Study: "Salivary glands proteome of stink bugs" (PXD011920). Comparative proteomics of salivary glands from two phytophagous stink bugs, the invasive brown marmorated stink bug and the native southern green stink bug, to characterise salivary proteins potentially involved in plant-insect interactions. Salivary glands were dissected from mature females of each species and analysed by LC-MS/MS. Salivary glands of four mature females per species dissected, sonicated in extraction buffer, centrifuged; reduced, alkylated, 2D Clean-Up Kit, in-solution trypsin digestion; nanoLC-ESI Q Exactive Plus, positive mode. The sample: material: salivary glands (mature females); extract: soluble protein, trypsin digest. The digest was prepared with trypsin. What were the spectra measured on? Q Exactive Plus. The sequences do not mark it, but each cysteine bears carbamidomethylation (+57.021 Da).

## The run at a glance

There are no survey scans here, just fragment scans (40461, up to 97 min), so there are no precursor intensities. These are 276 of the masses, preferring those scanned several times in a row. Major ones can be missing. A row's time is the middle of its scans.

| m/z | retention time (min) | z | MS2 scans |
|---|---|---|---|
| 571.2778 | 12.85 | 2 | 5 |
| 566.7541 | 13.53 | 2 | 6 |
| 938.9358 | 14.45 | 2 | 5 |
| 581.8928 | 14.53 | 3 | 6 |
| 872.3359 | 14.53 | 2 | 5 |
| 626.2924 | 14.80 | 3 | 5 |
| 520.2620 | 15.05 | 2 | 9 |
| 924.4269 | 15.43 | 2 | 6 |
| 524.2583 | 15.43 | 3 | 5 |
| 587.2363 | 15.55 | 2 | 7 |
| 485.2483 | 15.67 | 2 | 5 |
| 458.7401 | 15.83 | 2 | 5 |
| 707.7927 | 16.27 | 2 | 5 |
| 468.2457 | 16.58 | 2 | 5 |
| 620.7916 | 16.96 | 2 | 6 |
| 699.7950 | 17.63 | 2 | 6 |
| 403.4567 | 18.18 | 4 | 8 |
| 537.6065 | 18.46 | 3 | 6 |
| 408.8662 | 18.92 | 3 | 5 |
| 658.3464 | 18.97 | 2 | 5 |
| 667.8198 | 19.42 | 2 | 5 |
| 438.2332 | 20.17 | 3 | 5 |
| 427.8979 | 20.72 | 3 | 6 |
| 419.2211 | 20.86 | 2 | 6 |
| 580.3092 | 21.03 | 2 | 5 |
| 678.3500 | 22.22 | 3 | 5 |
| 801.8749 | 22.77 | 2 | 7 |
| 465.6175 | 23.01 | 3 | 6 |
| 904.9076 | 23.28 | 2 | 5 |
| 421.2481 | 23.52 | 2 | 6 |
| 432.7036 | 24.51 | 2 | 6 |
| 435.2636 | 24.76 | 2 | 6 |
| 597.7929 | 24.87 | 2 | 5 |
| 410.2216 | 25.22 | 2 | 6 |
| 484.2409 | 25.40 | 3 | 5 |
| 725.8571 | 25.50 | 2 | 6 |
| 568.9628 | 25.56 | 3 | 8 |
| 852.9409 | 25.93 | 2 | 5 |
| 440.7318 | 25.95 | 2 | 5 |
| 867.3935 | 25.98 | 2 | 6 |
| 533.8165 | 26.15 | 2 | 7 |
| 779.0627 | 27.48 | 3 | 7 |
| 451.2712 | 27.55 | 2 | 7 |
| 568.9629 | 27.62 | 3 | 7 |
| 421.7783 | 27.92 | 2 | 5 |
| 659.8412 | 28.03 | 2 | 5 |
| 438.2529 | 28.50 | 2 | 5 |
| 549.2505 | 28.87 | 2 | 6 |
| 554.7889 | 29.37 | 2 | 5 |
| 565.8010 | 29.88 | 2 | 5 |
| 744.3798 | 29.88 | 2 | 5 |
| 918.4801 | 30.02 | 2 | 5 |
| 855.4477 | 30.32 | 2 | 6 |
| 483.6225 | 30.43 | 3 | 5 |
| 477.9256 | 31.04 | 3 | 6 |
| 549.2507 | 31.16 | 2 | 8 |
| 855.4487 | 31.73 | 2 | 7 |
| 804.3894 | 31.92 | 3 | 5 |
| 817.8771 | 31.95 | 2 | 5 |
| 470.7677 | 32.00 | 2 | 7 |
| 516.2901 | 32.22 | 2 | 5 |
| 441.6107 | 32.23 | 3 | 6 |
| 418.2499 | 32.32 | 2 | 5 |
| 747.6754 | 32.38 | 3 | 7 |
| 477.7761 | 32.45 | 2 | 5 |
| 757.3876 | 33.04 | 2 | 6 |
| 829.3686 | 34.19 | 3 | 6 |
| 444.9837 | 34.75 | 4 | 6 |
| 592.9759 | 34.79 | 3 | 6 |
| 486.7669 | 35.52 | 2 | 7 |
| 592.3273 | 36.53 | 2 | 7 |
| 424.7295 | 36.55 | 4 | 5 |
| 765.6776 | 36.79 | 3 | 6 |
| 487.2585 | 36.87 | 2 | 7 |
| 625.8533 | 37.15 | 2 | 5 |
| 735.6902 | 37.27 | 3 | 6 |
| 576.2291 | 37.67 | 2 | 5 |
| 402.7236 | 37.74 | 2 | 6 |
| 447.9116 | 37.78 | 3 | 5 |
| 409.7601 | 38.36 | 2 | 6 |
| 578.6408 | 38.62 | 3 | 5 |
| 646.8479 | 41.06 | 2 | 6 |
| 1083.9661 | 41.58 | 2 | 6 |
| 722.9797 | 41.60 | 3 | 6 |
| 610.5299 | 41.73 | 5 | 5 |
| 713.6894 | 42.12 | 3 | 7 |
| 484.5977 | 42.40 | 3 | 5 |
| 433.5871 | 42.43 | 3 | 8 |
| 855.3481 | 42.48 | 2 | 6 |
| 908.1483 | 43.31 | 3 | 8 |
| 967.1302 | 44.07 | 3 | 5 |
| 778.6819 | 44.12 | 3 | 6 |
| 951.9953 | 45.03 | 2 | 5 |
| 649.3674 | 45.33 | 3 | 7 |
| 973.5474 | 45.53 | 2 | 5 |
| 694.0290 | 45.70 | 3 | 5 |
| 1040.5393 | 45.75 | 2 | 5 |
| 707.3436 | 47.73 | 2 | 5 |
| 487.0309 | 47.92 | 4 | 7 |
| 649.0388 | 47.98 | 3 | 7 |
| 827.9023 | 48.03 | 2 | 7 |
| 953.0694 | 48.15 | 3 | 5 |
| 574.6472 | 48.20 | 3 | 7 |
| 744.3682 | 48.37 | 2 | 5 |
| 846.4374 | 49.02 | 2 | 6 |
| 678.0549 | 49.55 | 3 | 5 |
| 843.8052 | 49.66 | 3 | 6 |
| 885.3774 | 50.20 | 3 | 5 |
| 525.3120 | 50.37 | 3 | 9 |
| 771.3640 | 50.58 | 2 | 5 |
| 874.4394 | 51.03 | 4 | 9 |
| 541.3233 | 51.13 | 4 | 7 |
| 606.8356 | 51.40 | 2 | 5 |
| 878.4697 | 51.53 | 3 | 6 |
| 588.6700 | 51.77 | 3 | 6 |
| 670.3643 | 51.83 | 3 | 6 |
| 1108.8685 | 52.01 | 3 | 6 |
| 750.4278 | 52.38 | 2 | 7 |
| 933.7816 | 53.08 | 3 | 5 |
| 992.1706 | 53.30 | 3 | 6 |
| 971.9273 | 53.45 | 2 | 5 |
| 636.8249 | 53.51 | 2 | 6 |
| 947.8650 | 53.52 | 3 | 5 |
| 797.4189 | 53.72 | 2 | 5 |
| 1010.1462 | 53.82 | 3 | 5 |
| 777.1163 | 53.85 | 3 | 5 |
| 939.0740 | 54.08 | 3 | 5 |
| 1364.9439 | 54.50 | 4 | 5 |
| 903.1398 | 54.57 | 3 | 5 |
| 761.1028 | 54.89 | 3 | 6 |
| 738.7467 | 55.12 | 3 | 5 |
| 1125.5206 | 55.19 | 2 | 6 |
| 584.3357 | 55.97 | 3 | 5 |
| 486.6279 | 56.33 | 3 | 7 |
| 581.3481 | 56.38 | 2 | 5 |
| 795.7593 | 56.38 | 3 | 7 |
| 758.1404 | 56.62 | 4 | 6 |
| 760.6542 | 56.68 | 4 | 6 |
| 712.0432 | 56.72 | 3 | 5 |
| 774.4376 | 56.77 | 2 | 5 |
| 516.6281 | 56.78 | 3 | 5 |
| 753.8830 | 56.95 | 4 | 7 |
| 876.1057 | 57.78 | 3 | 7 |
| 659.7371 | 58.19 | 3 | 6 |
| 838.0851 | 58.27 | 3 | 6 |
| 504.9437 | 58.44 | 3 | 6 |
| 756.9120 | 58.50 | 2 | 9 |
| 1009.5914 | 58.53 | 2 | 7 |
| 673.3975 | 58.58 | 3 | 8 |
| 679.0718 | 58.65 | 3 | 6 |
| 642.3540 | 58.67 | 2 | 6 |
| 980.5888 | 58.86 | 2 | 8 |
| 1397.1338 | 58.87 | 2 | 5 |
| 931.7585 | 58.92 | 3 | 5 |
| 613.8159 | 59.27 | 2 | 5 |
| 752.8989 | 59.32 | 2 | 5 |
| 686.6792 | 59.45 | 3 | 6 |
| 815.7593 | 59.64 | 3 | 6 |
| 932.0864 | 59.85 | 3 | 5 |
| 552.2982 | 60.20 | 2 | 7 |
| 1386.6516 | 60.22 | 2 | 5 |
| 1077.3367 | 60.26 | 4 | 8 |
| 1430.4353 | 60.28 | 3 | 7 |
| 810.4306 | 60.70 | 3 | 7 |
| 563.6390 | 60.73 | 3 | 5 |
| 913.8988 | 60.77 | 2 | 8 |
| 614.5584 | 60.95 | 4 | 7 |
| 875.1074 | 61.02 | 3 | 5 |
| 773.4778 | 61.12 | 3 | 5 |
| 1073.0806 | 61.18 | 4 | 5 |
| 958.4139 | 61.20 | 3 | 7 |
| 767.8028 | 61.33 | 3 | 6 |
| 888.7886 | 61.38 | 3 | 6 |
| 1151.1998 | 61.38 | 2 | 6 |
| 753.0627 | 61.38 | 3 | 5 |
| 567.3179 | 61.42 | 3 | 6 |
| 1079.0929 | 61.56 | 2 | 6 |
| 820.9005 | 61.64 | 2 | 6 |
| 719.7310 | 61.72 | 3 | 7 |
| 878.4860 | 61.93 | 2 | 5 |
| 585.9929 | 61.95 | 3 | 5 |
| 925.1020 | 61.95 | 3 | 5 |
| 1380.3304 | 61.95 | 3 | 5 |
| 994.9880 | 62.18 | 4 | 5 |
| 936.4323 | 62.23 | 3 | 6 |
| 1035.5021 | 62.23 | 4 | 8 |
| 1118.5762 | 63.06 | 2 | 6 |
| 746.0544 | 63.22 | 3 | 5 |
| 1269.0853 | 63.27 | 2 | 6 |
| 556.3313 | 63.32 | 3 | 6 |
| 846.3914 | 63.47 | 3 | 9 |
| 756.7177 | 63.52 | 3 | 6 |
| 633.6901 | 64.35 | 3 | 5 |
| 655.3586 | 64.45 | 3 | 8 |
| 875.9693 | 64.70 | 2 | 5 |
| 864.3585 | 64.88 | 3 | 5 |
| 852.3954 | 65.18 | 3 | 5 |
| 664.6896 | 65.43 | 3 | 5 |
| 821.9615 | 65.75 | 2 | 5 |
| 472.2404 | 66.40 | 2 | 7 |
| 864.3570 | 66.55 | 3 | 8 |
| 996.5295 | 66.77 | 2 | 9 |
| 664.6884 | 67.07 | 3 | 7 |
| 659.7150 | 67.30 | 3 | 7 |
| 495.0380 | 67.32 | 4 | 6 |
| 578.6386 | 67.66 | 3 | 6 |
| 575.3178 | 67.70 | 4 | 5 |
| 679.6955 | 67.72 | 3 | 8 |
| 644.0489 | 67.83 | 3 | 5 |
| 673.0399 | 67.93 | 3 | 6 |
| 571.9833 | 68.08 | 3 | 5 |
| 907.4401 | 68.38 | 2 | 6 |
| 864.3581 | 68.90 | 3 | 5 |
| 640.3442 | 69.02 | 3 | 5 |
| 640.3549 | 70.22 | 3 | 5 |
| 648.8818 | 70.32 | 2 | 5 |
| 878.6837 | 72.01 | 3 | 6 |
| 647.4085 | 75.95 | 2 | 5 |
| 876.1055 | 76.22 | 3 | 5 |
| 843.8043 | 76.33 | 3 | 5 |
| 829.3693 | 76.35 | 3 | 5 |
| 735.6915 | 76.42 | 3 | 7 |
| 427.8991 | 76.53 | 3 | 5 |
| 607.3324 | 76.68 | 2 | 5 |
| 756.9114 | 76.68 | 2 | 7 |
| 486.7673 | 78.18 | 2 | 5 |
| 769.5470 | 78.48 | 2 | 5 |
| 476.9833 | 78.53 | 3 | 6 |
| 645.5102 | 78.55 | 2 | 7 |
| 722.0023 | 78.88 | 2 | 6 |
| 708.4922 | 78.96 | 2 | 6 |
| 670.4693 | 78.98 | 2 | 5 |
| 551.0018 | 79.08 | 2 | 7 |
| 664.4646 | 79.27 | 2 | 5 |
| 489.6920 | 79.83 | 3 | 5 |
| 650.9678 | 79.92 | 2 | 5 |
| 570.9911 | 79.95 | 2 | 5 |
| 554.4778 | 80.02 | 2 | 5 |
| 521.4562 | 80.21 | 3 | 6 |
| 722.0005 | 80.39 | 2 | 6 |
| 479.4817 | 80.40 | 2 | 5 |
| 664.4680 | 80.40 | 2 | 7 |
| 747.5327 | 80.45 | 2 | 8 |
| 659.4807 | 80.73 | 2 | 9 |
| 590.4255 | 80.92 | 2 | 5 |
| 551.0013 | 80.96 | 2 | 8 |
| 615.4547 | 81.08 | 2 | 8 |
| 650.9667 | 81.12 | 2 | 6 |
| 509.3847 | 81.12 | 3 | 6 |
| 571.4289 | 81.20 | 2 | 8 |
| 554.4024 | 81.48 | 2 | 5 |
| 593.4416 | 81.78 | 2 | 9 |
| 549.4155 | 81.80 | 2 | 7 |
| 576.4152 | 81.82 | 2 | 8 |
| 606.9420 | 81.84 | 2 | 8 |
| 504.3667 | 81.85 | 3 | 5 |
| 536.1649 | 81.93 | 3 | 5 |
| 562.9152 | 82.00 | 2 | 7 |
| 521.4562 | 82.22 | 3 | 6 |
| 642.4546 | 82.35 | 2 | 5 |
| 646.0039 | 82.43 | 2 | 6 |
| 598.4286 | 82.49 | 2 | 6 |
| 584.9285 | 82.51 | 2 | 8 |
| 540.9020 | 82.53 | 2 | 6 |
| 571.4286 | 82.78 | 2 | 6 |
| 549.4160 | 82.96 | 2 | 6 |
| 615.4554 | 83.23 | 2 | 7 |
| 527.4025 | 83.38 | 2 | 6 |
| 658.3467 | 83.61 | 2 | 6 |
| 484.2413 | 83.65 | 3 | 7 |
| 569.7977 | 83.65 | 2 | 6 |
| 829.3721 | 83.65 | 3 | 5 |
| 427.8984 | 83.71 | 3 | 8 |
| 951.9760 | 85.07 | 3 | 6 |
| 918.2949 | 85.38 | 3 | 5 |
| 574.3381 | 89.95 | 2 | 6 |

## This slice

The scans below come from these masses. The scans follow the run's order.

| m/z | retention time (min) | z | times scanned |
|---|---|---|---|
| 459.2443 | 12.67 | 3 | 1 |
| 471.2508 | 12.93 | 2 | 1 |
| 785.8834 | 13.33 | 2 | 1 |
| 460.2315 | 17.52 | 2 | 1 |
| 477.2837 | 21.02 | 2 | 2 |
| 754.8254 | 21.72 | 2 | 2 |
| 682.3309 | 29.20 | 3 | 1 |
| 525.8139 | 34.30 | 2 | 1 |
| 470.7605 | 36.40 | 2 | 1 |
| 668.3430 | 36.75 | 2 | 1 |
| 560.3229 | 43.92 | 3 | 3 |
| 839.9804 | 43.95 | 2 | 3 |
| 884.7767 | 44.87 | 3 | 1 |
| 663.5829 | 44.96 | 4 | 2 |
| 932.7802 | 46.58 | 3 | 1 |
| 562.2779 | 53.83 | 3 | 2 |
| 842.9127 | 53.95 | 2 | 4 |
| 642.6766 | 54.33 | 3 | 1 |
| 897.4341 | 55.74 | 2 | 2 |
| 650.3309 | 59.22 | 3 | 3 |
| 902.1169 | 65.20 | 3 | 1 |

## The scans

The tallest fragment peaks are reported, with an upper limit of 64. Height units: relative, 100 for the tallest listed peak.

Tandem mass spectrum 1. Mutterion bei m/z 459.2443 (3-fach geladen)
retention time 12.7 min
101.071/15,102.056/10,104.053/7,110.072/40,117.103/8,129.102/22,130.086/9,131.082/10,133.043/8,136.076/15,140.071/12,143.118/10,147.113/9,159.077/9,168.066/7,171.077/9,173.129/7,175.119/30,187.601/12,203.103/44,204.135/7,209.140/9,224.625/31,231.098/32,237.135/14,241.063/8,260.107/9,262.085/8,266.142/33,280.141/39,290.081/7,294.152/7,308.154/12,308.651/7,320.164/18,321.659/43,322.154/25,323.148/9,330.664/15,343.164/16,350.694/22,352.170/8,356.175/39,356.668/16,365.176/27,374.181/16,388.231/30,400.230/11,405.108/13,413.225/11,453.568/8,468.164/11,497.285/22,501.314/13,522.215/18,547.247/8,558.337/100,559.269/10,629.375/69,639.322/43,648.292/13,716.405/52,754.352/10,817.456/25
Peaks accounted for:
175.119 → y1 +R
388.231 → y3 +NV
501.314 → y4 +I
558.337 → y5 +G
629.375 → y6 +A
716.405 → y7 +S
817.456 → y8 +T
237.135 → b2 +HV
187.601 → b3++ +H
559.269 → b5 +GQ
280.141 → b5++
330.664 → b6++ +T
374.181 → b7++ +S
400.230 → y8-H2O++
321.659 → b6-H2O++
322.154 → b6-NH3++
365.176 → b7-H2O++
209.140 → a2
453.568 → precursor-NH3+++
131.082 → int(SA-CO)
159.077 → int(SA)
323.148 → int(HGQ)
101.071 → imm. Q
110.072 → imm. H
Plausible peptides:
1) HVHGQTSAGINVR	near certain

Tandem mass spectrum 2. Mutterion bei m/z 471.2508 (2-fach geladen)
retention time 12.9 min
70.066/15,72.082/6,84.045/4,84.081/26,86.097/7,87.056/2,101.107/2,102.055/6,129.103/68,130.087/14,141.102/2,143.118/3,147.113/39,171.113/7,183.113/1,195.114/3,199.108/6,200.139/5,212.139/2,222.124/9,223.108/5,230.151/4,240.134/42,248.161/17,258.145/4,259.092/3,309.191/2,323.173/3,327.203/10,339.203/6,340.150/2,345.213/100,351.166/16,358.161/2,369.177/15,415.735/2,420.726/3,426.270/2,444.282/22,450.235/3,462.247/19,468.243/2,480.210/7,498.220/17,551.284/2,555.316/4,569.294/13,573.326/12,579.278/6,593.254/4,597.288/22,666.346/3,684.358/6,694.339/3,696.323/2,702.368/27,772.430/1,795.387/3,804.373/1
Peaks accounted for:
147.113 → y1 +K
248.161 → y2 +T
345.213 → y3 +P
444.282 → y4 +V
573.326 → y5 +E
702.368 → y6 +E
415.735 → y7++ +K
240.134 → b2 +(-17.03)-QK
369.177 → b3 +E
498.220 → b4 +E
597.288 → b5 +V
694.339 → b6 +P
795.387 → b7 +T
129.103 → y1-H2O
130.087 → y1-NH3
230.151 → y2-H2O
327.203 → y3-H2O
426.270 → y4-H2O
555.316 → y5-H2O
684.358 → y6-H2O
222.124 → b2-H2O
223.108 → b2-NH3
351.166 → b3-H2O
480.210 → b4-H2O
579.278 → b5-H2O
84.045 → a1
212.139 → a2
569.294 → a5
666.346 → a6
462.247 → precursor-H2O++
171.113 → int(PT-CO)
199.108 → int(PT)
258.145 → int(KE)
259.092 → int(EE)
340.150 → int(EEV-H2O)
358.161 → int(EEV)
70.066 → imm. P
72.082 → imm. V
84.081 → imm. K-NH3
101.107 → imm. K
102.055 → imm. E
Plausible peptides:
1) (-17.03)-QKEEVPTK	near certain

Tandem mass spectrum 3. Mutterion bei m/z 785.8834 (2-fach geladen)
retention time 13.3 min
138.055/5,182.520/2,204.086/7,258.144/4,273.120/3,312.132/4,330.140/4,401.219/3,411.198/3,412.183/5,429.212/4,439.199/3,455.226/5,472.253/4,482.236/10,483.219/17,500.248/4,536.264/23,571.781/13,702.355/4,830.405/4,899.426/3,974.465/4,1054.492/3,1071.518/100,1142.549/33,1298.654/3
Peaks accounted for:
702.355 → y8
830.405 → y10 +GA
974.465 → y12 +GS
1071.518 → y13 +P
536.264 → y13++
1142.549 → y14 +A
571.781 → y14++
1298.654 → y16 +GV
273.120 → b3 +GNT
330.140 → b4 +G
429.212 → b5 +V
500.248 → b6 +A
1054.492 → b14
899.426 → y11-H2O
312.132 → b4-H2O
411.198 → b5-H2O
412.183 → b5-NH3
482.236 → b6-H2O
483.219 → b6-NH3
472.253 → a6
258.144 → int(TGV)
Plausible peptides:
1) GNTGVAPGSGAGGASSPAR	very likely

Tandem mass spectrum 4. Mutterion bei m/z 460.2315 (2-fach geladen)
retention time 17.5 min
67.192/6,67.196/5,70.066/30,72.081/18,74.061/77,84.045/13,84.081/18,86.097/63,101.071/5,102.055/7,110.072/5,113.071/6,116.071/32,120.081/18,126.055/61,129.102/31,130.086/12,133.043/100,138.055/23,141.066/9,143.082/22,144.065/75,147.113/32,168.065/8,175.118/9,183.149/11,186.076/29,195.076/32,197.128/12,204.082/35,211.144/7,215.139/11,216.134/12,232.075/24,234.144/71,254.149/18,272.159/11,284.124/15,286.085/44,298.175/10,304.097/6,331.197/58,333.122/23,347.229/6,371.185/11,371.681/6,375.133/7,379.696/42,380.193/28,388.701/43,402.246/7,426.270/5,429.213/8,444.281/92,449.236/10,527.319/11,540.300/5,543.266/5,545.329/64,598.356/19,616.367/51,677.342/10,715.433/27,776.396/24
Peaks accounted for:
147.113 → y1 +K
234.144 → y2 +S
347.229 → y3 +I
444.281 → y4 +P
545.329 → y5 +T
616.367 → y6 +A
776.396 → y7 +C
388.701 → y7++
144.065 → b1 +(+42.01)-T
304.097 → b2 +C
375.133 → b3 +A
129.102 → y1-H2O
130.086 → y1-NH3
216.134 → y2-H2O
426.270 → y4-H2O
527.319 → y5-H2O
598.356 → y6-H2O
379.696 → y7-H2O++
380.193 → y7-NH3++
286.085 → b2-H2O
116.071 → a1
183.149 → int(PI-CO)
204.082 → int(CA-CO)
211.144 → int(PI)
232.075 → int(CA)
298.175 → int(PIS)
333.122 → int(CAT)
70.066 → imm. P
74.061 → imm. T
84.081 → imm. K-NH3
86.097 → imm. L/I
133.043 → imm. C(cam)
Plausible peptides:
1) (+42.01)-TCATPISK	near certain

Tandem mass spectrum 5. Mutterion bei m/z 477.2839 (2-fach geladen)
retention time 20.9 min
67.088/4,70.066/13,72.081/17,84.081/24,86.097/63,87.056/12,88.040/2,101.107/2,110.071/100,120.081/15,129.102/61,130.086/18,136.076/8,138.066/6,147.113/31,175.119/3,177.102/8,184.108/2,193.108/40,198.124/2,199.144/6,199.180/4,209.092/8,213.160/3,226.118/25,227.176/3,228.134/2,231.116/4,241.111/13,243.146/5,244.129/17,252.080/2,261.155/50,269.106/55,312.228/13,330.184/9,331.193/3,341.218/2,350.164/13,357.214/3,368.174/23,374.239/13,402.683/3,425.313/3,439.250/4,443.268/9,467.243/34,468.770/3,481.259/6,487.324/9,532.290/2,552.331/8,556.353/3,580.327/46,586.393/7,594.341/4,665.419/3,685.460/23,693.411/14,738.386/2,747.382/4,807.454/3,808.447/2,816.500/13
Peaks accounted for:
147.113 → y1 +K
261.155 → y2 +N
374.239 → y3 +I
487.324 → y4 +L
586.393 → y5 +V
685.460 → y6 +V
816.500 → y7 +M
269.106 → b2 +HM
368.174 → b3 +V
467.243 → b4 +V
580.327 → b5 +L
693.411 → b6 +I
807.454 → b7 +N
129.102 → y1-H2O
130.086 → y1-NH3
243.146 → y2-H2O
244.129 → y2-NH3
357.214 → y3-NH3
350.164 → b3-H2O
241.111 → a2
439.250 → a4
552.331 → a5
665.419 → a6
468.770 → precursor-NH3++
199.144 → int(VV)
199.180 → int(LI-CO)
213.160 → int(VL)
227.176 → int(LI)
228.134 → int(IN)
231.116 → int(MV)
312.228 → int(VVL)
330.184 → int(MVV)
341.218 → int(LIN)
425.313 → int(VVLI)
443.268 → int(MVVL)
72.081 → imm. V
84.081 → imm. K-NH3
86.097 → imm. L/I
87.056 → imm. N
101.107 → imm. K
110.071 → imm. H
Plausible peptides:
1) HMVVLINK	near certain

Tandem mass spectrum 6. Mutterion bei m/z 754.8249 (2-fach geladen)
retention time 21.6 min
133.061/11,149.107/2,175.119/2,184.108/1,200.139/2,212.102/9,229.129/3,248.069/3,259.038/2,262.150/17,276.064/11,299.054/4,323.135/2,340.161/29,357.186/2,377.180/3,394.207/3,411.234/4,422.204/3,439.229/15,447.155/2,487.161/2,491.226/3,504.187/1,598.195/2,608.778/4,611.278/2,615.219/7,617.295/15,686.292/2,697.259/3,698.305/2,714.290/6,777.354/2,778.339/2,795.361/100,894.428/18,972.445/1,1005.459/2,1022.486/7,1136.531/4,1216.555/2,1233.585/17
Peaks accounted for:
175.119 → y1 +R
262.150 → y2 +S
377.180 → y3 +D
611.278 → y5 +SF
698.305 → y6 +S
795.361 → y7 +P
894.428 → y8 +V
1022.486 → y9 +Q
1136.531 → y10 +N
1233.585 → y11 +P
617.295 → y11++
276.064 → b2 +DC
487.161 → b4 +PN
615.219 → b5 +Q
714.290 → b6 +V
777.354 → y7-H2O
778.339 → y7-NH3
1005.459 → y9-NH3
1216.555 → y11-NH3
608.778 → y11-NH3++
598.195 → b5-NH3
697.259 → b6-NH3
248.069 → a2
686.292 → a6
184.108 → int(PN-CO)
212.102 → int(PN)
340.161 → int(PNQ)
439.229 → int(PNQV)
Plausible peptides:
1) DCPNQVPSSFDSR	near certain

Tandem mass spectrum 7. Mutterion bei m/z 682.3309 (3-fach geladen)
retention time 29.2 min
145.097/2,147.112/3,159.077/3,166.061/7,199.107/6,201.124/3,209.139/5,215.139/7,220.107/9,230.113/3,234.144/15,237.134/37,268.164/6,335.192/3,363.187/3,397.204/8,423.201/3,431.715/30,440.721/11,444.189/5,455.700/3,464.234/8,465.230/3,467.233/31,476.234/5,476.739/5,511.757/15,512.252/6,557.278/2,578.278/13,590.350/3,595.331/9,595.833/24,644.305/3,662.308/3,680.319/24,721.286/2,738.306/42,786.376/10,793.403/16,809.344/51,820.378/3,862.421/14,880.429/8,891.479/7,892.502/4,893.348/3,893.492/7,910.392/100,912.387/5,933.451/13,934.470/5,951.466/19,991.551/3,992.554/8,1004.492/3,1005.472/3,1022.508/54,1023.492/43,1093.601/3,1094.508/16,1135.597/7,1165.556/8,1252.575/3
Peaks accounted for:
147.112 → y1 +K
234.144 → y2 +S
363.187 → y3 +E
464.234 → y4 +T
578.278 → y5 +N
738.306 → y6 +C
809.344 → y7 +A
910.392 → y8 +T
455.700 → y8++
1094.508 → y10 +AI
1165.556 → y11 +A
1252.575 → y12 +S
237.134 → b2 +VH
465.230 → b4 +PM
680.319 → b6 +SQ
793.403 → b7 +L
397.204 → b7++
880.429 → b8 +S
440.721 → b8++
951.466 → b9 +A
476.234 → b9++
1022.508 → b10 +A
511.757 → b10++
1135.597 → b11 +I
721.286 → y6-NH3
662.308 → b6-H2O
862.421 → b8-H2O
431.715 → b8-H2O++
933.451 → b9-H2O
467.233 → b9-H2O++
1004.492 → b10-H2O
1005.472 → b10-NH3
209.139 → a2
159.077 → int(SA)
201.124 → int(LS)
215.139 → int(IT)
230.113 → int(SAA)
444.189 → int(PMSQ)
557.278 → int(PMSQL)
644.305 → int(PMSQLS)
476.739 → b9++ M+1
Plausible peptides:
1) VHPMSQLSAAITACNTESK	near certain

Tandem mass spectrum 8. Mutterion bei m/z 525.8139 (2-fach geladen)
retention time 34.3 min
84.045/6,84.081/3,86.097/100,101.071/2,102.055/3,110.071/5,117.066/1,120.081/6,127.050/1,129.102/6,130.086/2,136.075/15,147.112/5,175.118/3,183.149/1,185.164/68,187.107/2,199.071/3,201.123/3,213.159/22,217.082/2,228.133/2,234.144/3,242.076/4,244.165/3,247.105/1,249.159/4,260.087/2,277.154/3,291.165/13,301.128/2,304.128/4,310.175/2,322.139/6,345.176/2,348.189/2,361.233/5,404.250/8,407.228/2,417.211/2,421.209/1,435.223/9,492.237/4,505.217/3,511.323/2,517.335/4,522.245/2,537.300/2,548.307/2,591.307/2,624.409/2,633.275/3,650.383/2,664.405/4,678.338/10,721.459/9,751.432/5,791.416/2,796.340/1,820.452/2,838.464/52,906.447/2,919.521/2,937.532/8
Peaks accounted for:
147.112 → y1 +K
234.144 → y2 +S
291.165 → y3 +G
404.250 → y4 +I
517.335 → y5 +L
664.405 → y6 +F
751.432 → y7 +S
838.464 → y8 +S
937.532 → y9 +V
213.159 → b2 +IV
129.102 → y1-H2O
130.086 → y1-NH3
820.452 → y8-H2O
919.521 → y9-H2O
185.164 → a2
187.107 → int(VS)
304.128 → int(SSF-H2O)
322.139 → int(SSF)
348.189 → int(SFL)
421.209 → int(VSSF)
435.223 → int(SSFL)
84.081 → imm. K-NH3
86.097 → imm. L/I
120.081 → imm. F
Plausible peptides:
1) IVSSFLIGSK	near certain

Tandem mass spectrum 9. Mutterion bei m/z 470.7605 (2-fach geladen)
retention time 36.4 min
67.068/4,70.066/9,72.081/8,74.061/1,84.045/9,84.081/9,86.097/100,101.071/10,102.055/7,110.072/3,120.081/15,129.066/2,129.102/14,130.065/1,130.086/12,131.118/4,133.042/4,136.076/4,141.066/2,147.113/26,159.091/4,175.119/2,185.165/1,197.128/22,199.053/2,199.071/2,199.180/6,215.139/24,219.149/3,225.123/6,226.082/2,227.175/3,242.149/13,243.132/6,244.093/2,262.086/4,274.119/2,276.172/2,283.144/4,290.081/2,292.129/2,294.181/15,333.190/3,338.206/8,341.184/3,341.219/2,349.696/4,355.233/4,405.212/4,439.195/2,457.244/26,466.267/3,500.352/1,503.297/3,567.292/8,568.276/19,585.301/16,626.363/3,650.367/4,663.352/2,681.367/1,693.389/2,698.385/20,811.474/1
Peaks accounted for:
147.113 → y1 +K
294.181 → y2 +F
457.244 → y3 +Y
585.301 → y4 +Q
698.385 → y5 +L
349.696 → y5++
811.474 → y6 +L
243.132 → b2 +EL
129.102 → y1-H2O
130.086 → y1-NH3
276.172 → y2-H2O
567.292 → y4-H2O
568.276 → y4-NH3
341.184 → y5-NH3++
225.123 → b2-H2O
338.206 → b3-H2O
466.267 → b4-H2O
102.055 → a1
215.139 → a2
199.180 → int(LL-CO)
227.175 → int(LL)
242.149 → int(LQ)
292.129 → int(QY)
355.233 → int(LLQ)
405.212 → int(LQY)
439.195 → int(QYF)
84.045 → imm. E-H2O
84.081 → imm. K-NH3
86.097 → imm. L/I
101.071 → imm. Q
120.081 → imm. F
136.076 → imm. Y
Plausible peptides:
1) ELLQYFK	near certain

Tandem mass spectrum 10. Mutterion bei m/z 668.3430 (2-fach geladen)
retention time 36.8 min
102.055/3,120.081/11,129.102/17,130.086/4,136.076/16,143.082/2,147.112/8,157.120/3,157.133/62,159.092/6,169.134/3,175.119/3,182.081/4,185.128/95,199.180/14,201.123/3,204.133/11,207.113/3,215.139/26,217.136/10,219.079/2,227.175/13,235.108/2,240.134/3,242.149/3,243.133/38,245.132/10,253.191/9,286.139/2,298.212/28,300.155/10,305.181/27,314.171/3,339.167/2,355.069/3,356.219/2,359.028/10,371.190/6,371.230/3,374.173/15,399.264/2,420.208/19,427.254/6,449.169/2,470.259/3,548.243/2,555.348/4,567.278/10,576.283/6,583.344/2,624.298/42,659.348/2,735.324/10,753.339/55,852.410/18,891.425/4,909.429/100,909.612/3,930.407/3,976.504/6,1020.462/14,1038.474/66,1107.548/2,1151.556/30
Peaks accounted for:
147.112 → y1 +K
204.133 → y2 +G
305.181 → y3 +T
420.208 → y4 +D
567.278 → y5 +F
624.298 → y6 +G
753.339 → y7 +E
852.410 → y8 +V
909.429 → y9 +G
1038.474 → y10 +E
1151.556 → y11 +L
576.283 → y11++
185.128 → b2 +AL
298.212 → b3 +L
427.254 → b4 +E
583.344 → b6 +GV
129.102 → y1-H2O
130.086 → y1-NH3
735.324 → y7-H2O
891.425 → y9-H2O
1020.462 → y10-H2O
157.133 → a2
555.348 → a6
199.180 → int(LL-CO)
215.139 → int(LE-CO)
227.175 → int(LL)
243.133 → int(LE)
286.139 → int(EGV)
300.155 → int(LEG)
356.219 → int(LLE)
449.169 → int(EGFD)
102.055 → imm. E
120.081 → imm. F
Plausible peptides:
1) ALLEGVEGFDTGK	near certain

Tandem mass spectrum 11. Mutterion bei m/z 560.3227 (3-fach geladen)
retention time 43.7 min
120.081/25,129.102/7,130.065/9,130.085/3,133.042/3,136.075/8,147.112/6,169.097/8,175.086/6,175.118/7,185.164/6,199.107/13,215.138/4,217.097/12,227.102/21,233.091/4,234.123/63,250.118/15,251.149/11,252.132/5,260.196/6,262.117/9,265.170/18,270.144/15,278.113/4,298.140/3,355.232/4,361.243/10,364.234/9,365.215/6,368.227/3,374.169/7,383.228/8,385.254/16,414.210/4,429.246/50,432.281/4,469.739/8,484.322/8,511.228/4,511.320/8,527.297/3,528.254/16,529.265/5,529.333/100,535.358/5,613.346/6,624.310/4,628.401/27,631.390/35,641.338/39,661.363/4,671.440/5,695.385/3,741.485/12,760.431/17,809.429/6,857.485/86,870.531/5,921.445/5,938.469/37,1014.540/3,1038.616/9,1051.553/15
Peaks accounted for:
147.112 → y1 +K
260.196 → y2 +L
361.243 → y3 +T
432.281 → y4 +A
529.333 → y5 +P
265.170 → y5++
628.401 → y6 +V
741.485 → y7 +I
870.531 → y8 +E
1038.616 → y10 +PA
278.113 → b2 +NY
528.254 → b4 +LH
641.338 → b5 +L
809.429 → b7 +PA
938.469 → b8 +E
469.739 → b8++
1051.553 → b9 +I
129.102 → y1-H2O
130.085 → y1-NH3
511.320 → y5-H2O
374.169 → b3-NH3
511.228 → b4-NH3
624.310 → b5-NH3
921.445 → b8-NH3
250.118 → a2
613.346 → a5
169.097 → int(PA)
215.138 → int(TL)
251.149 → int(LH)
252.132 → int(PAT-H2O)
270.144 → int(PAT)
298.140 → int(PAE)
364.234 → int(LHL)
383.228 → int(PATL)
414.210 → int(YLH)
527.297 → int(YLHL)
136.075 → imm. Y
Plausible peptides:
1) NYLHLPAEIVPATLK	near certain

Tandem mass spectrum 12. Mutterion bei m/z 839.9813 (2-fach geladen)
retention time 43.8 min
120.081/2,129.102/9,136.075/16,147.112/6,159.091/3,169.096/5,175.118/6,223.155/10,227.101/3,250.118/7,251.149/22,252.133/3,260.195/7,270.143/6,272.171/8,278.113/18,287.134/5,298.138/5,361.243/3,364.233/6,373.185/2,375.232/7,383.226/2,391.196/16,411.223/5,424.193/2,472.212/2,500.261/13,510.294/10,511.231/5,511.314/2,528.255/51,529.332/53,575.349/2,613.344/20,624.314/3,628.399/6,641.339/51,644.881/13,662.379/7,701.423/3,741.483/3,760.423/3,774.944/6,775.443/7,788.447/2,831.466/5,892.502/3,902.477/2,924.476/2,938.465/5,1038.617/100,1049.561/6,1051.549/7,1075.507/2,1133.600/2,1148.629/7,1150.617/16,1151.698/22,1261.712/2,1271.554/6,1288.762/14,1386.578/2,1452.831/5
The same neutral mass as scan 11, at another charge and at about the same time. The peaks in common include that scan's b9, y1, y2, y3, y5, y6, y7 and y10.
Peaks accounted for:
147.112 → y1 +K
260.195 → y2 +L
361.243 → y3 +T
529.332 → y5 +PA
628.399 → y6 +V
741.483 → y7 +I
1038.617 → y10 +PAE
1151.698 → y11 +L
1288.762 → y12 +H
644.881 → y12++
701.423 → y13++ +L
278.113 → b2 +NY
391.196 → b3 +L
528.255 → b4 +H
641.339 → b5 +L
938.465 → b8 +PAE
1051.549 → b9 +I
1150.617 → b10 +V
129.102 → y1-H2O
511.314 → y5-H2O
373.185 → b3-H2O
511.231 → b4-NH3
624.314 → b5-NH3
1133.600 → b10-NH3
250.118 → a2
500.261 → a4
613.344 → a5
831.466 → precursor-NH3++
169.096 → int(PA)
223.155 → int(LH-CO)
251.149 → int(LH)
252.133 → int(PAT-H2O)
270.143 → int(PAT)
298.138 → int(PAE)
364.233 → int(LHL)
383.226 → int(PATL)
411.223 → int(LPAE)
136.075 → imm. Y
Plausible peptides:
1) NYLHLPAEIVPATLK	near certain

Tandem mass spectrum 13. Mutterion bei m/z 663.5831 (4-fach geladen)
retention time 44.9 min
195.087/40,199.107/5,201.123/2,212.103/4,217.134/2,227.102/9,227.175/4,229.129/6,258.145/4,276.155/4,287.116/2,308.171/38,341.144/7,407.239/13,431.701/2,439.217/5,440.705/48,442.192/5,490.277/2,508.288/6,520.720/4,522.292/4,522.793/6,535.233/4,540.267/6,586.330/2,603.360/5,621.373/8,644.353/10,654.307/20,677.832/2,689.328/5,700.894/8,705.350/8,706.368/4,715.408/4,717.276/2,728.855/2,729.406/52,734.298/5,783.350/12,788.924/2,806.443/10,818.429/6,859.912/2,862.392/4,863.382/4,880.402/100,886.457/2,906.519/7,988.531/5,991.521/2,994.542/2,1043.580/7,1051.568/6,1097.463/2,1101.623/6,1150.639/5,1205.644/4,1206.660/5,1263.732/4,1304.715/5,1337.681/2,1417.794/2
Peaks accounted for:
276.155 → y2 +EK
439.217 → y3 +Y
195.087 → b2 +GH
308.171 → b3 +L
407.239 → b4 +V
508.288 → b5 +T
621.373 → b6 +L
906.519 → b8 +WV
1043.580 → b9 +H
522.292 → b9++
644.353 → b11++ +PF
700.894 → b12++ +L
729.406 → b13++ +G
806.443 → b15++ +PG
886.457 → b16++ +C
258.145 → y2-H2O
490.277 → b5-H2O
603.360 → b6-H2O
212.103 → int(GPG)
522.793 → b9++ M+1
Plausible peptides:
1) GHLVTLWVHPFLGPGCPPNMYEK picked at isotope +2	very likely
2) GHLVTLWVHPFLGPGCPPN(+0.98)MYEK picked at isotope +1	long shot

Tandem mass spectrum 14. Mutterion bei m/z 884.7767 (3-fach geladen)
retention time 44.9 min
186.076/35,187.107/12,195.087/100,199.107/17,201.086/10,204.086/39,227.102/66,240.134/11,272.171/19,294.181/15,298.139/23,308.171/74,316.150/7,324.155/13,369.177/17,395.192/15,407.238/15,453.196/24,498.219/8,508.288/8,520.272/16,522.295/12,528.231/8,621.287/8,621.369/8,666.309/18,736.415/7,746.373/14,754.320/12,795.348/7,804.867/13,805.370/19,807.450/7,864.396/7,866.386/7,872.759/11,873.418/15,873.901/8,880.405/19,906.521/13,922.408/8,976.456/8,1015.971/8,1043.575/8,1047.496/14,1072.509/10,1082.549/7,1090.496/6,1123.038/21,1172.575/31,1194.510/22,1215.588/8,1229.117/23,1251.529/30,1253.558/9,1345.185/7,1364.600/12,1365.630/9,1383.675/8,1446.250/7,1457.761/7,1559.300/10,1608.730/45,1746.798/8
Peaks accounted for:
195.087 → b2 +GH
308.171 → b3 +L
407.238 → b4 +V
508.288 → b5 +T
621.369 → b6 +L
807.450 → b7 +W
906.521 → b8 +V
1043.575 → b9 +H
522.295 → b9++
795.348 → y14-NH3++
Plausible peptides:
1) GHLVTLWVHPFLGPGCPPNMYEK picked at isotope +3	likely

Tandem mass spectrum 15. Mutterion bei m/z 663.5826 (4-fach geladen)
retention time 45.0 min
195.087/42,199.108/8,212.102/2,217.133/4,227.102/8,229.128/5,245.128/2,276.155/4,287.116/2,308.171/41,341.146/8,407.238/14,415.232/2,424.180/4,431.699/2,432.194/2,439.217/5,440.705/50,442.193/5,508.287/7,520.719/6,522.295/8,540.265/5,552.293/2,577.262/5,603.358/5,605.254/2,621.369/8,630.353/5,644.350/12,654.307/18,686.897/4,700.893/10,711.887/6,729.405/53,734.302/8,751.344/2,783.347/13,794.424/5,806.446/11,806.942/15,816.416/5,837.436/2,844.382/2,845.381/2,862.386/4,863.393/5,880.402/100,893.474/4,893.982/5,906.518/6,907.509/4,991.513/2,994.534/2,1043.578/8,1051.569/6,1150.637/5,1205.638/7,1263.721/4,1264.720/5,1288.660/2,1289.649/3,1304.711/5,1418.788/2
Peaks accounted for:
276.155 → y2 +EK
439.217 → y3 +Y
195.087 → b2 +GH
308.171 → b3 +L
407.238 → b4 +V
508.287 → b5 +T
621.369 → b6 +L
906.518 → b8 +WV
1043.578 → b9 +H
522.295 → b9++
644.350 → b11++ +PF
700.893 → b12++ +L
729.405 → b13++ +G
806.446 → b15++ +PG
863.393 → y15-H2O++
603.358 → b6-H2O
212.102 → int(GPG)
415.232 → int(PFLG)
806.942 → b15++ M+1
Plausible peptides:
1) GHLVTLWVHPFLGPGCPPNMYEK picked at isotope +2	likely
2) GHLVTLWVHPFLGPGCPPN(+0.98)MYEK picked at isotope +1	long shot

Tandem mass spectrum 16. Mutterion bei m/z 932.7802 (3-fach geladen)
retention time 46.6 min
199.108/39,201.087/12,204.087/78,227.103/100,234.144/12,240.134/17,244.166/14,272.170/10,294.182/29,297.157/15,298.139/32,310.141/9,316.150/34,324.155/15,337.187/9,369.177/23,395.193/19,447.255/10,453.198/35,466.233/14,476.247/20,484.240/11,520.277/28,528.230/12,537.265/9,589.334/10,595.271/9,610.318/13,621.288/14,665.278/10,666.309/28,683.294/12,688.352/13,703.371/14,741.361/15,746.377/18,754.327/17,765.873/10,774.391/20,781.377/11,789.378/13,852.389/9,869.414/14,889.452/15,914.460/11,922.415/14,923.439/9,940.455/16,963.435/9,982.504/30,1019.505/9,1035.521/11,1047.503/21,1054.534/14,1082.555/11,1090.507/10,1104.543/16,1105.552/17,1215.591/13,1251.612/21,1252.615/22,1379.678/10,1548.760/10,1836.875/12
Peaks accounted for:
234.144 → y2 +SK
447.255 → y4 +NV
610.318 → y5 +Y
741.361 → y6 +M
869.414 → y7 +Q
982.504 → y8 +I
940.455 → b10
852.389 → y7-NH3
1836.875 → y17-H2O
1035.521 → b11-H2O
Plausible peptides:
1) VAWGGESPGVIVGGCDN(+0.98)GVIQMYNVSK picked at isotope +2	very likely

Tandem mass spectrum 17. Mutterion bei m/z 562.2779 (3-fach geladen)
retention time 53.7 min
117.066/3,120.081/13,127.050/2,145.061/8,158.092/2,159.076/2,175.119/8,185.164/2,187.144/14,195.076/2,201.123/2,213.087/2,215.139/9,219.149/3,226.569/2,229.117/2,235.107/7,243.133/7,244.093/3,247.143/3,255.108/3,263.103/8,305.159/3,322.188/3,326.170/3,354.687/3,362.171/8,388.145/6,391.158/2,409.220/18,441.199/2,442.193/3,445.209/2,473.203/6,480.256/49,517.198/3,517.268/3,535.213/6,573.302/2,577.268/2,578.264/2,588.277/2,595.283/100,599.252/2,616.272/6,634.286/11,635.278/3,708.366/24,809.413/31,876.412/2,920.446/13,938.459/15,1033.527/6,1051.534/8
Peaks accounted for:
175.119 → y1 +R
322.188 → y2 +F
409.220 → y3 +S
480.256 → y4 +A
595.283 → y5 +D
708.366 → y6 +L
354.687 → y6++
809.413 → y7 +T
938.459 → y8 +E
1051.534 → y9 +L
145.061 → b2 +GS
388.145 → b4 +QD
535.213 → b5 +F
634.286 → b6 +V
876.412 → b8 +LE
158.092 → y1-NH3
305.159 → y2-NH3
577.268 → y5-H2O
578.264 → y5-NH3
920.446 → y8-H2O
1033.527 → y9-H2O
517.268 → y9-H2O++
127.050 → b2-H2O
255.108 → b3-H2O
517.198 → b5-H2O
616.272 → b6-H2O
117.066 → a2
159.076 → int(AS)
187.144 → int(TL-CO)
201.123 → int(LD-CO)
215.139 → int(TL)
219.149 → int(FV-CO)
229.117 → int(LD)
235.107 → int(SF)
243.133 → int(LE)
244.093 → int(QD)
247.143 → int(FV)
263.103 → int(DF)
362.171 → int(DFV)
391.158 → int(QDF)
120.081 → imm. F
Plausible peptides:
1) GSQDFVLETLDASFR	near certain

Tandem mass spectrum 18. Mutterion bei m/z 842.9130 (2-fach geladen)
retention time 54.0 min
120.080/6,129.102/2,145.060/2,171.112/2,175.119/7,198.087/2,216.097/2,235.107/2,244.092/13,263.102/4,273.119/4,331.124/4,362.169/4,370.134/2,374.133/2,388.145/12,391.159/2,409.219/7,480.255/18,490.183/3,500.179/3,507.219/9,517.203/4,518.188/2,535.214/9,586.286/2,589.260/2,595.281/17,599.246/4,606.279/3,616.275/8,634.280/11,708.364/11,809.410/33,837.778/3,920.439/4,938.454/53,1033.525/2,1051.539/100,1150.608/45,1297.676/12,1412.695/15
Same neutral mass as scan 17, in a different charge state and at about the same time. Shared peaks include that scan's y1, y3, y4, y5, y6, y7, y8 and y9.
Peaks accounted for:
175.119 → y1 +R
409.219 → y3 +SF
480.255 → y4 +A
595.281 → y5 +D
708.364 → y6 +L
809.410 → y7 +T
938.454 → y8 +E
1051.539 → y9 +L
1150.608 → y10 +V
1297.676 → y11 +F
1412.695 → y12 +D
145.060 → b2 +GS
273.119 → b3 +Q
388.145 → b4 +D
535.214 → b5 +F
634.280 → b6 +V
920.439 → y8-H2O
1033.525 → y9-H2O
370.134 → b4-H2O
517.203 → b5-H2O
518.188 → b5-NH3
616.275 → b6-H2O
507.219 → a5
198.087 → int(SQ-H2O)
216.097 → int(SQ)
235.107 → int(SF)
244.092 → int(QD)
263.102 → int(DF)
331.124 → int(SQD)
362.169 → int(DFV)
391.159 → int(QDF)
120.080 → imm. F
Plausible peptides:
1) GSQDFVLETLDASFR	near certain

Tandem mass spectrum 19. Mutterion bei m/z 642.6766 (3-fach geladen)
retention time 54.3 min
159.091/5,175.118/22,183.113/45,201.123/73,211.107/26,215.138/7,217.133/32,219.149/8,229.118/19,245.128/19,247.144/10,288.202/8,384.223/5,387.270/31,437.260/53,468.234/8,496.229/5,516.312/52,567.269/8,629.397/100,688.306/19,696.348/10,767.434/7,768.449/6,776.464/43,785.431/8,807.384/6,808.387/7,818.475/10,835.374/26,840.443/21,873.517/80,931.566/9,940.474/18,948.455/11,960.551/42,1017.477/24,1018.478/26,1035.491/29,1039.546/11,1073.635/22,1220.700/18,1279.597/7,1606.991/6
Peaks accounted for:
175.118 → y1 +R
288.202 → y2 +I
387.270 → y3 +V
516.312 → y4 +E
629.397 → y5 +L
776.464 → y6 +F
873.517 → y7 +P
437.260 → y7++
960.551 → y8 +S
1073.635 → y9 +L
1220.700 → y10 +F
229.118 → b2 +EV
840.443 → y14-H2O++
211.107 → b2-H2O
688.306 → b6-H2O
835.374 → b7-H2O
948.455 → b8-H2O
1035.491 → b9-H2O
567.269 → b10-NH3++
1279.597 → b11-H2O
201.123 → a2
217.133 → int(PF-CO)
245.128 → int(PF)
496.229 → int(PNHF)
696.348 → int(PNHFLS)
Plausible peptides:
1) EVEPNHFLSPFLEVIR	near certain

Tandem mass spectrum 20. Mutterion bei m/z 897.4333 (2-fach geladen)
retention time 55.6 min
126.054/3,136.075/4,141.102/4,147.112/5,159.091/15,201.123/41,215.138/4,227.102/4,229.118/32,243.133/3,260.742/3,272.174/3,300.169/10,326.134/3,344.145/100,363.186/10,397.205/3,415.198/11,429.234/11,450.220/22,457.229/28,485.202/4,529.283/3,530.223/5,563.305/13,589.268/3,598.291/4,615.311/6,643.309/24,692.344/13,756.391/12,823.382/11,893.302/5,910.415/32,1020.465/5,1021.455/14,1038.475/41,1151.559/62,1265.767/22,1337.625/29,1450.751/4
Peaks accounted for:
147.112 → y1 +K
363.186 → y3 +SE
450.220 → y4 +S
692.344 → y6 +E(+14.02)V
823.382 → y7 +M
910.415 → y8 +S
1038.475 → y9 +Q
1151.559 → y10 +L
1337.625 → y11 +W
229.118 → b2 +DL
344.145 → b3 +D
457.229 → b4 +L
643.309 → b5 +W
756.391 → b6 +L
1020.465 → y9-H2O
1021.455 → y9-NH3
326.134 → b3-H2O
201.123 → a2
429.234 → a4
615.311 → a5
215.138 → int(E(+14.02)V-CO)
243.133 → int(E(+14.02)V)
272.174 → int(LW-CO)
300.169 → int(LW)
415.198 → int(DLW)
159.091 → imm. W
Plausible peptides:
1) DLDLWLQSME(+14.02)VSSEK	toss-up

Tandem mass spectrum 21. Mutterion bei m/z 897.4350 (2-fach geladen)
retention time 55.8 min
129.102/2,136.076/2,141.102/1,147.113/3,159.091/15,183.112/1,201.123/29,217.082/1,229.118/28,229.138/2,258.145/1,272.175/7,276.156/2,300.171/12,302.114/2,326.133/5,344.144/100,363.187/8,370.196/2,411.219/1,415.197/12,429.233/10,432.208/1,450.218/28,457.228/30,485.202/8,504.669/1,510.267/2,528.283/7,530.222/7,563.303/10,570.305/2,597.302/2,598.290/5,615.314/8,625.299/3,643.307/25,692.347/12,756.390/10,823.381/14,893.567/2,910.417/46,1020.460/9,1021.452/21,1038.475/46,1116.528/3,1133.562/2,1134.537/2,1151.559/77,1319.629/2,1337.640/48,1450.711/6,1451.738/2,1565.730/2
Peaks accounted for:
147.113 → y1 +K
276.156 → y2 +E
363.187 → y3 +S
450.218 → y4 +S
692.347 → y6 +E(+14.02)V
823.381 → y7 +M
910.417 → y8 +S
1038.475 → y9 +Q
1151.559 → y10 +L
1337.640 → y11 +W
1450.711 → y12 +L
229.118 → b2 +DL
344.144 → b3 +D
457.228 → b4 +L
643.307 → b5 +W
756.390 → b6 +L
129.102 → y1-H2O
258.145 → y2-H2O
432.208 → y4-H2O
1020.460 → y9-H2O
1021.452 → y9-NH3
1134.537 → y10-NH3
1319.629 → y11-H2O
326.133 → b3-H2O
625.299 → b5-H2O
201.123 → a2
429.233 → a4
615.314 → a5
217.082 → int(SE)
272.175 → int(LW-CO)
300.171 → int(LW)
415.197 → int(DLW)
528.283 → int(LDLW)
159.091 → imm. W
Plausible peptides:
1) DLDLWLQSME(+14.02)VSSEK	toss-up

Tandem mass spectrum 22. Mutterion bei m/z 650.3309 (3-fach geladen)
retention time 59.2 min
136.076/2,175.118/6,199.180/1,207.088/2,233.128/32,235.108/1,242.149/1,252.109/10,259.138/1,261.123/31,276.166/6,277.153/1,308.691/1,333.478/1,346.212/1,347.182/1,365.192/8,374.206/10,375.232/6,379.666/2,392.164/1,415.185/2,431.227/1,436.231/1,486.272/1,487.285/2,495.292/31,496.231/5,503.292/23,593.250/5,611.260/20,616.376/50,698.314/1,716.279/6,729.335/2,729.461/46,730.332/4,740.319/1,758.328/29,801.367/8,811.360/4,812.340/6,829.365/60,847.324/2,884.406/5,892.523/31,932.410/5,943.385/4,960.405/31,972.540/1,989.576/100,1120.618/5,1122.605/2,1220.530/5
Peaks accounted for:
175.118 → y1 +R
276.166 → y2 +T
375.232 → y3 +V
503.292 → y4 +Q
616.376 → y5 +I
308.691 → y5++
729.461 → y6 +I
892.523 → y7 +Y
989.576 → y8 +P
495.292 → y8++
1120.618 → y9 +M
252.109 → b2 +HN
365.192 → b3 +I
496.231 → b4 +M
611.260 → b5 +D
758.328 → b6 +F
379.666 → b6++
829.365 → b7 +A
415.185 → b7++
960.405 → b8 +M
1220.530 → b10 +PY
259.138 → y2-NH3
972.540 → y8-NH3
347.182 → b3-H2O
593.250 → b5-H2O
740.319 → b6-H2O
811.360 → b7-H2O
812.340 → b7-NH3
943.385 → b8-NH3
730.332 → a6
801.367 → a7
932.410 → a8
233.128 → int(PY-CO)
242.149 → int(IQ)
261.123 → int(PY)
277.153 → int(YI)
374.206 → int(PYI)
392.164 → int(MPY)
136.076 → imm. Y
Plausible peptides:
1) HNIMDFAMPYIIQVTR	near certain

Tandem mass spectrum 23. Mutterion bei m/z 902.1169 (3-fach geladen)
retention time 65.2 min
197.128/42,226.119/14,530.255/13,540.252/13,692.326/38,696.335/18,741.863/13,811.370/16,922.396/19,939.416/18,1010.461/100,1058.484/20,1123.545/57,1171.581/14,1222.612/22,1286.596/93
Peaks accounted for:
540.252 → y4
696.335 → y6 +GV
811.370 → y7 +D
939.416 → y8 +Q
1010.461 → y9 +A
1123.545 → y10 +I
1222.612 → y11 +V
1058.484 → b9
1171.581 → b10 +I
1286.596 → b11 +D
922.396 → y8-NH3
197.128 → int(PV)
Plausible peptides:
1) IPFYGSYTEIDPVVIAQDGVDMFK	very likely

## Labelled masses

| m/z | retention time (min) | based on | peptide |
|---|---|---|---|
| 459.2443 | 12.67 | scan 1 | HVHGQTSAGINVR |
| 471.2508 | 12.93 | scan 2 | (-17.03)-QKEEVPTK |
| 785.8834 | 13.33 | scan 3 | GNTGVAPGSGAGGASSPAR |
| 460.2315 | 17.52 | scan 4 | (+42.01)-TCATPISK |
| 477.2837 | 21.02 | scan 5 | HMVVLINK |
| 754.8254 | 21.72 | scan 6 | DCPNQVPSSFDSR |
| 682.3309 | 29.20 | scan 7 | VHPMSQLSAAITACNTESK |
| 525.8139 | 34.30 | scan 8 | IVSSFLIGSK |
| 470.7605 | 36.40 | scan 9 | ELLQYFK |
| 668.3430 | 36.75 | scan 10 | ALLEGVEGFDTGK |
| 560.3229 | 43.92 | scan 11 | NYLHLPAEIVPATLK |
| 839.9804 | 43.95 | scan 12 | NYLHLPAEIVPATLK |
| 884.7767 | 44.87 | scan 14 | GHLVTLWVHPFLGPGCPPNMYEK picked at isotope +3 (uncertain) |
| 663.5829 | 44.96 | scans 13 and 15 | GHLVTLWVHPFLGPGCPPNMYEK picked at isotope +2 |
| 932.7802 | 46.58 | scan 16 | VAWGGESPGVIVGGCDN(+0.98)GVIQMYNVSK picked at isotope +2 |
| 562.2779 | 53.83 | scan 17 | GSQDFVLETLDASFR |
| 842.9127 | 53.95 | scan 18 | GSQDFVLETLDASFR |
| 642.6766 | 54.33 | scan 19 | EVEPNHFLSPFLEVIR |
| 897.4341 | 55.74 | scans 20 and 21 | DLDLWLQSME(+14.02)VSSEK (only a guess) |
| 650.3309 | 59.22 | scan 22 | HNIMDFAMPYIIQVTR |
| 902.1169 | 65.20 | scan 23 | IPFYGSYTEIDPVVIAQDGVDMFK |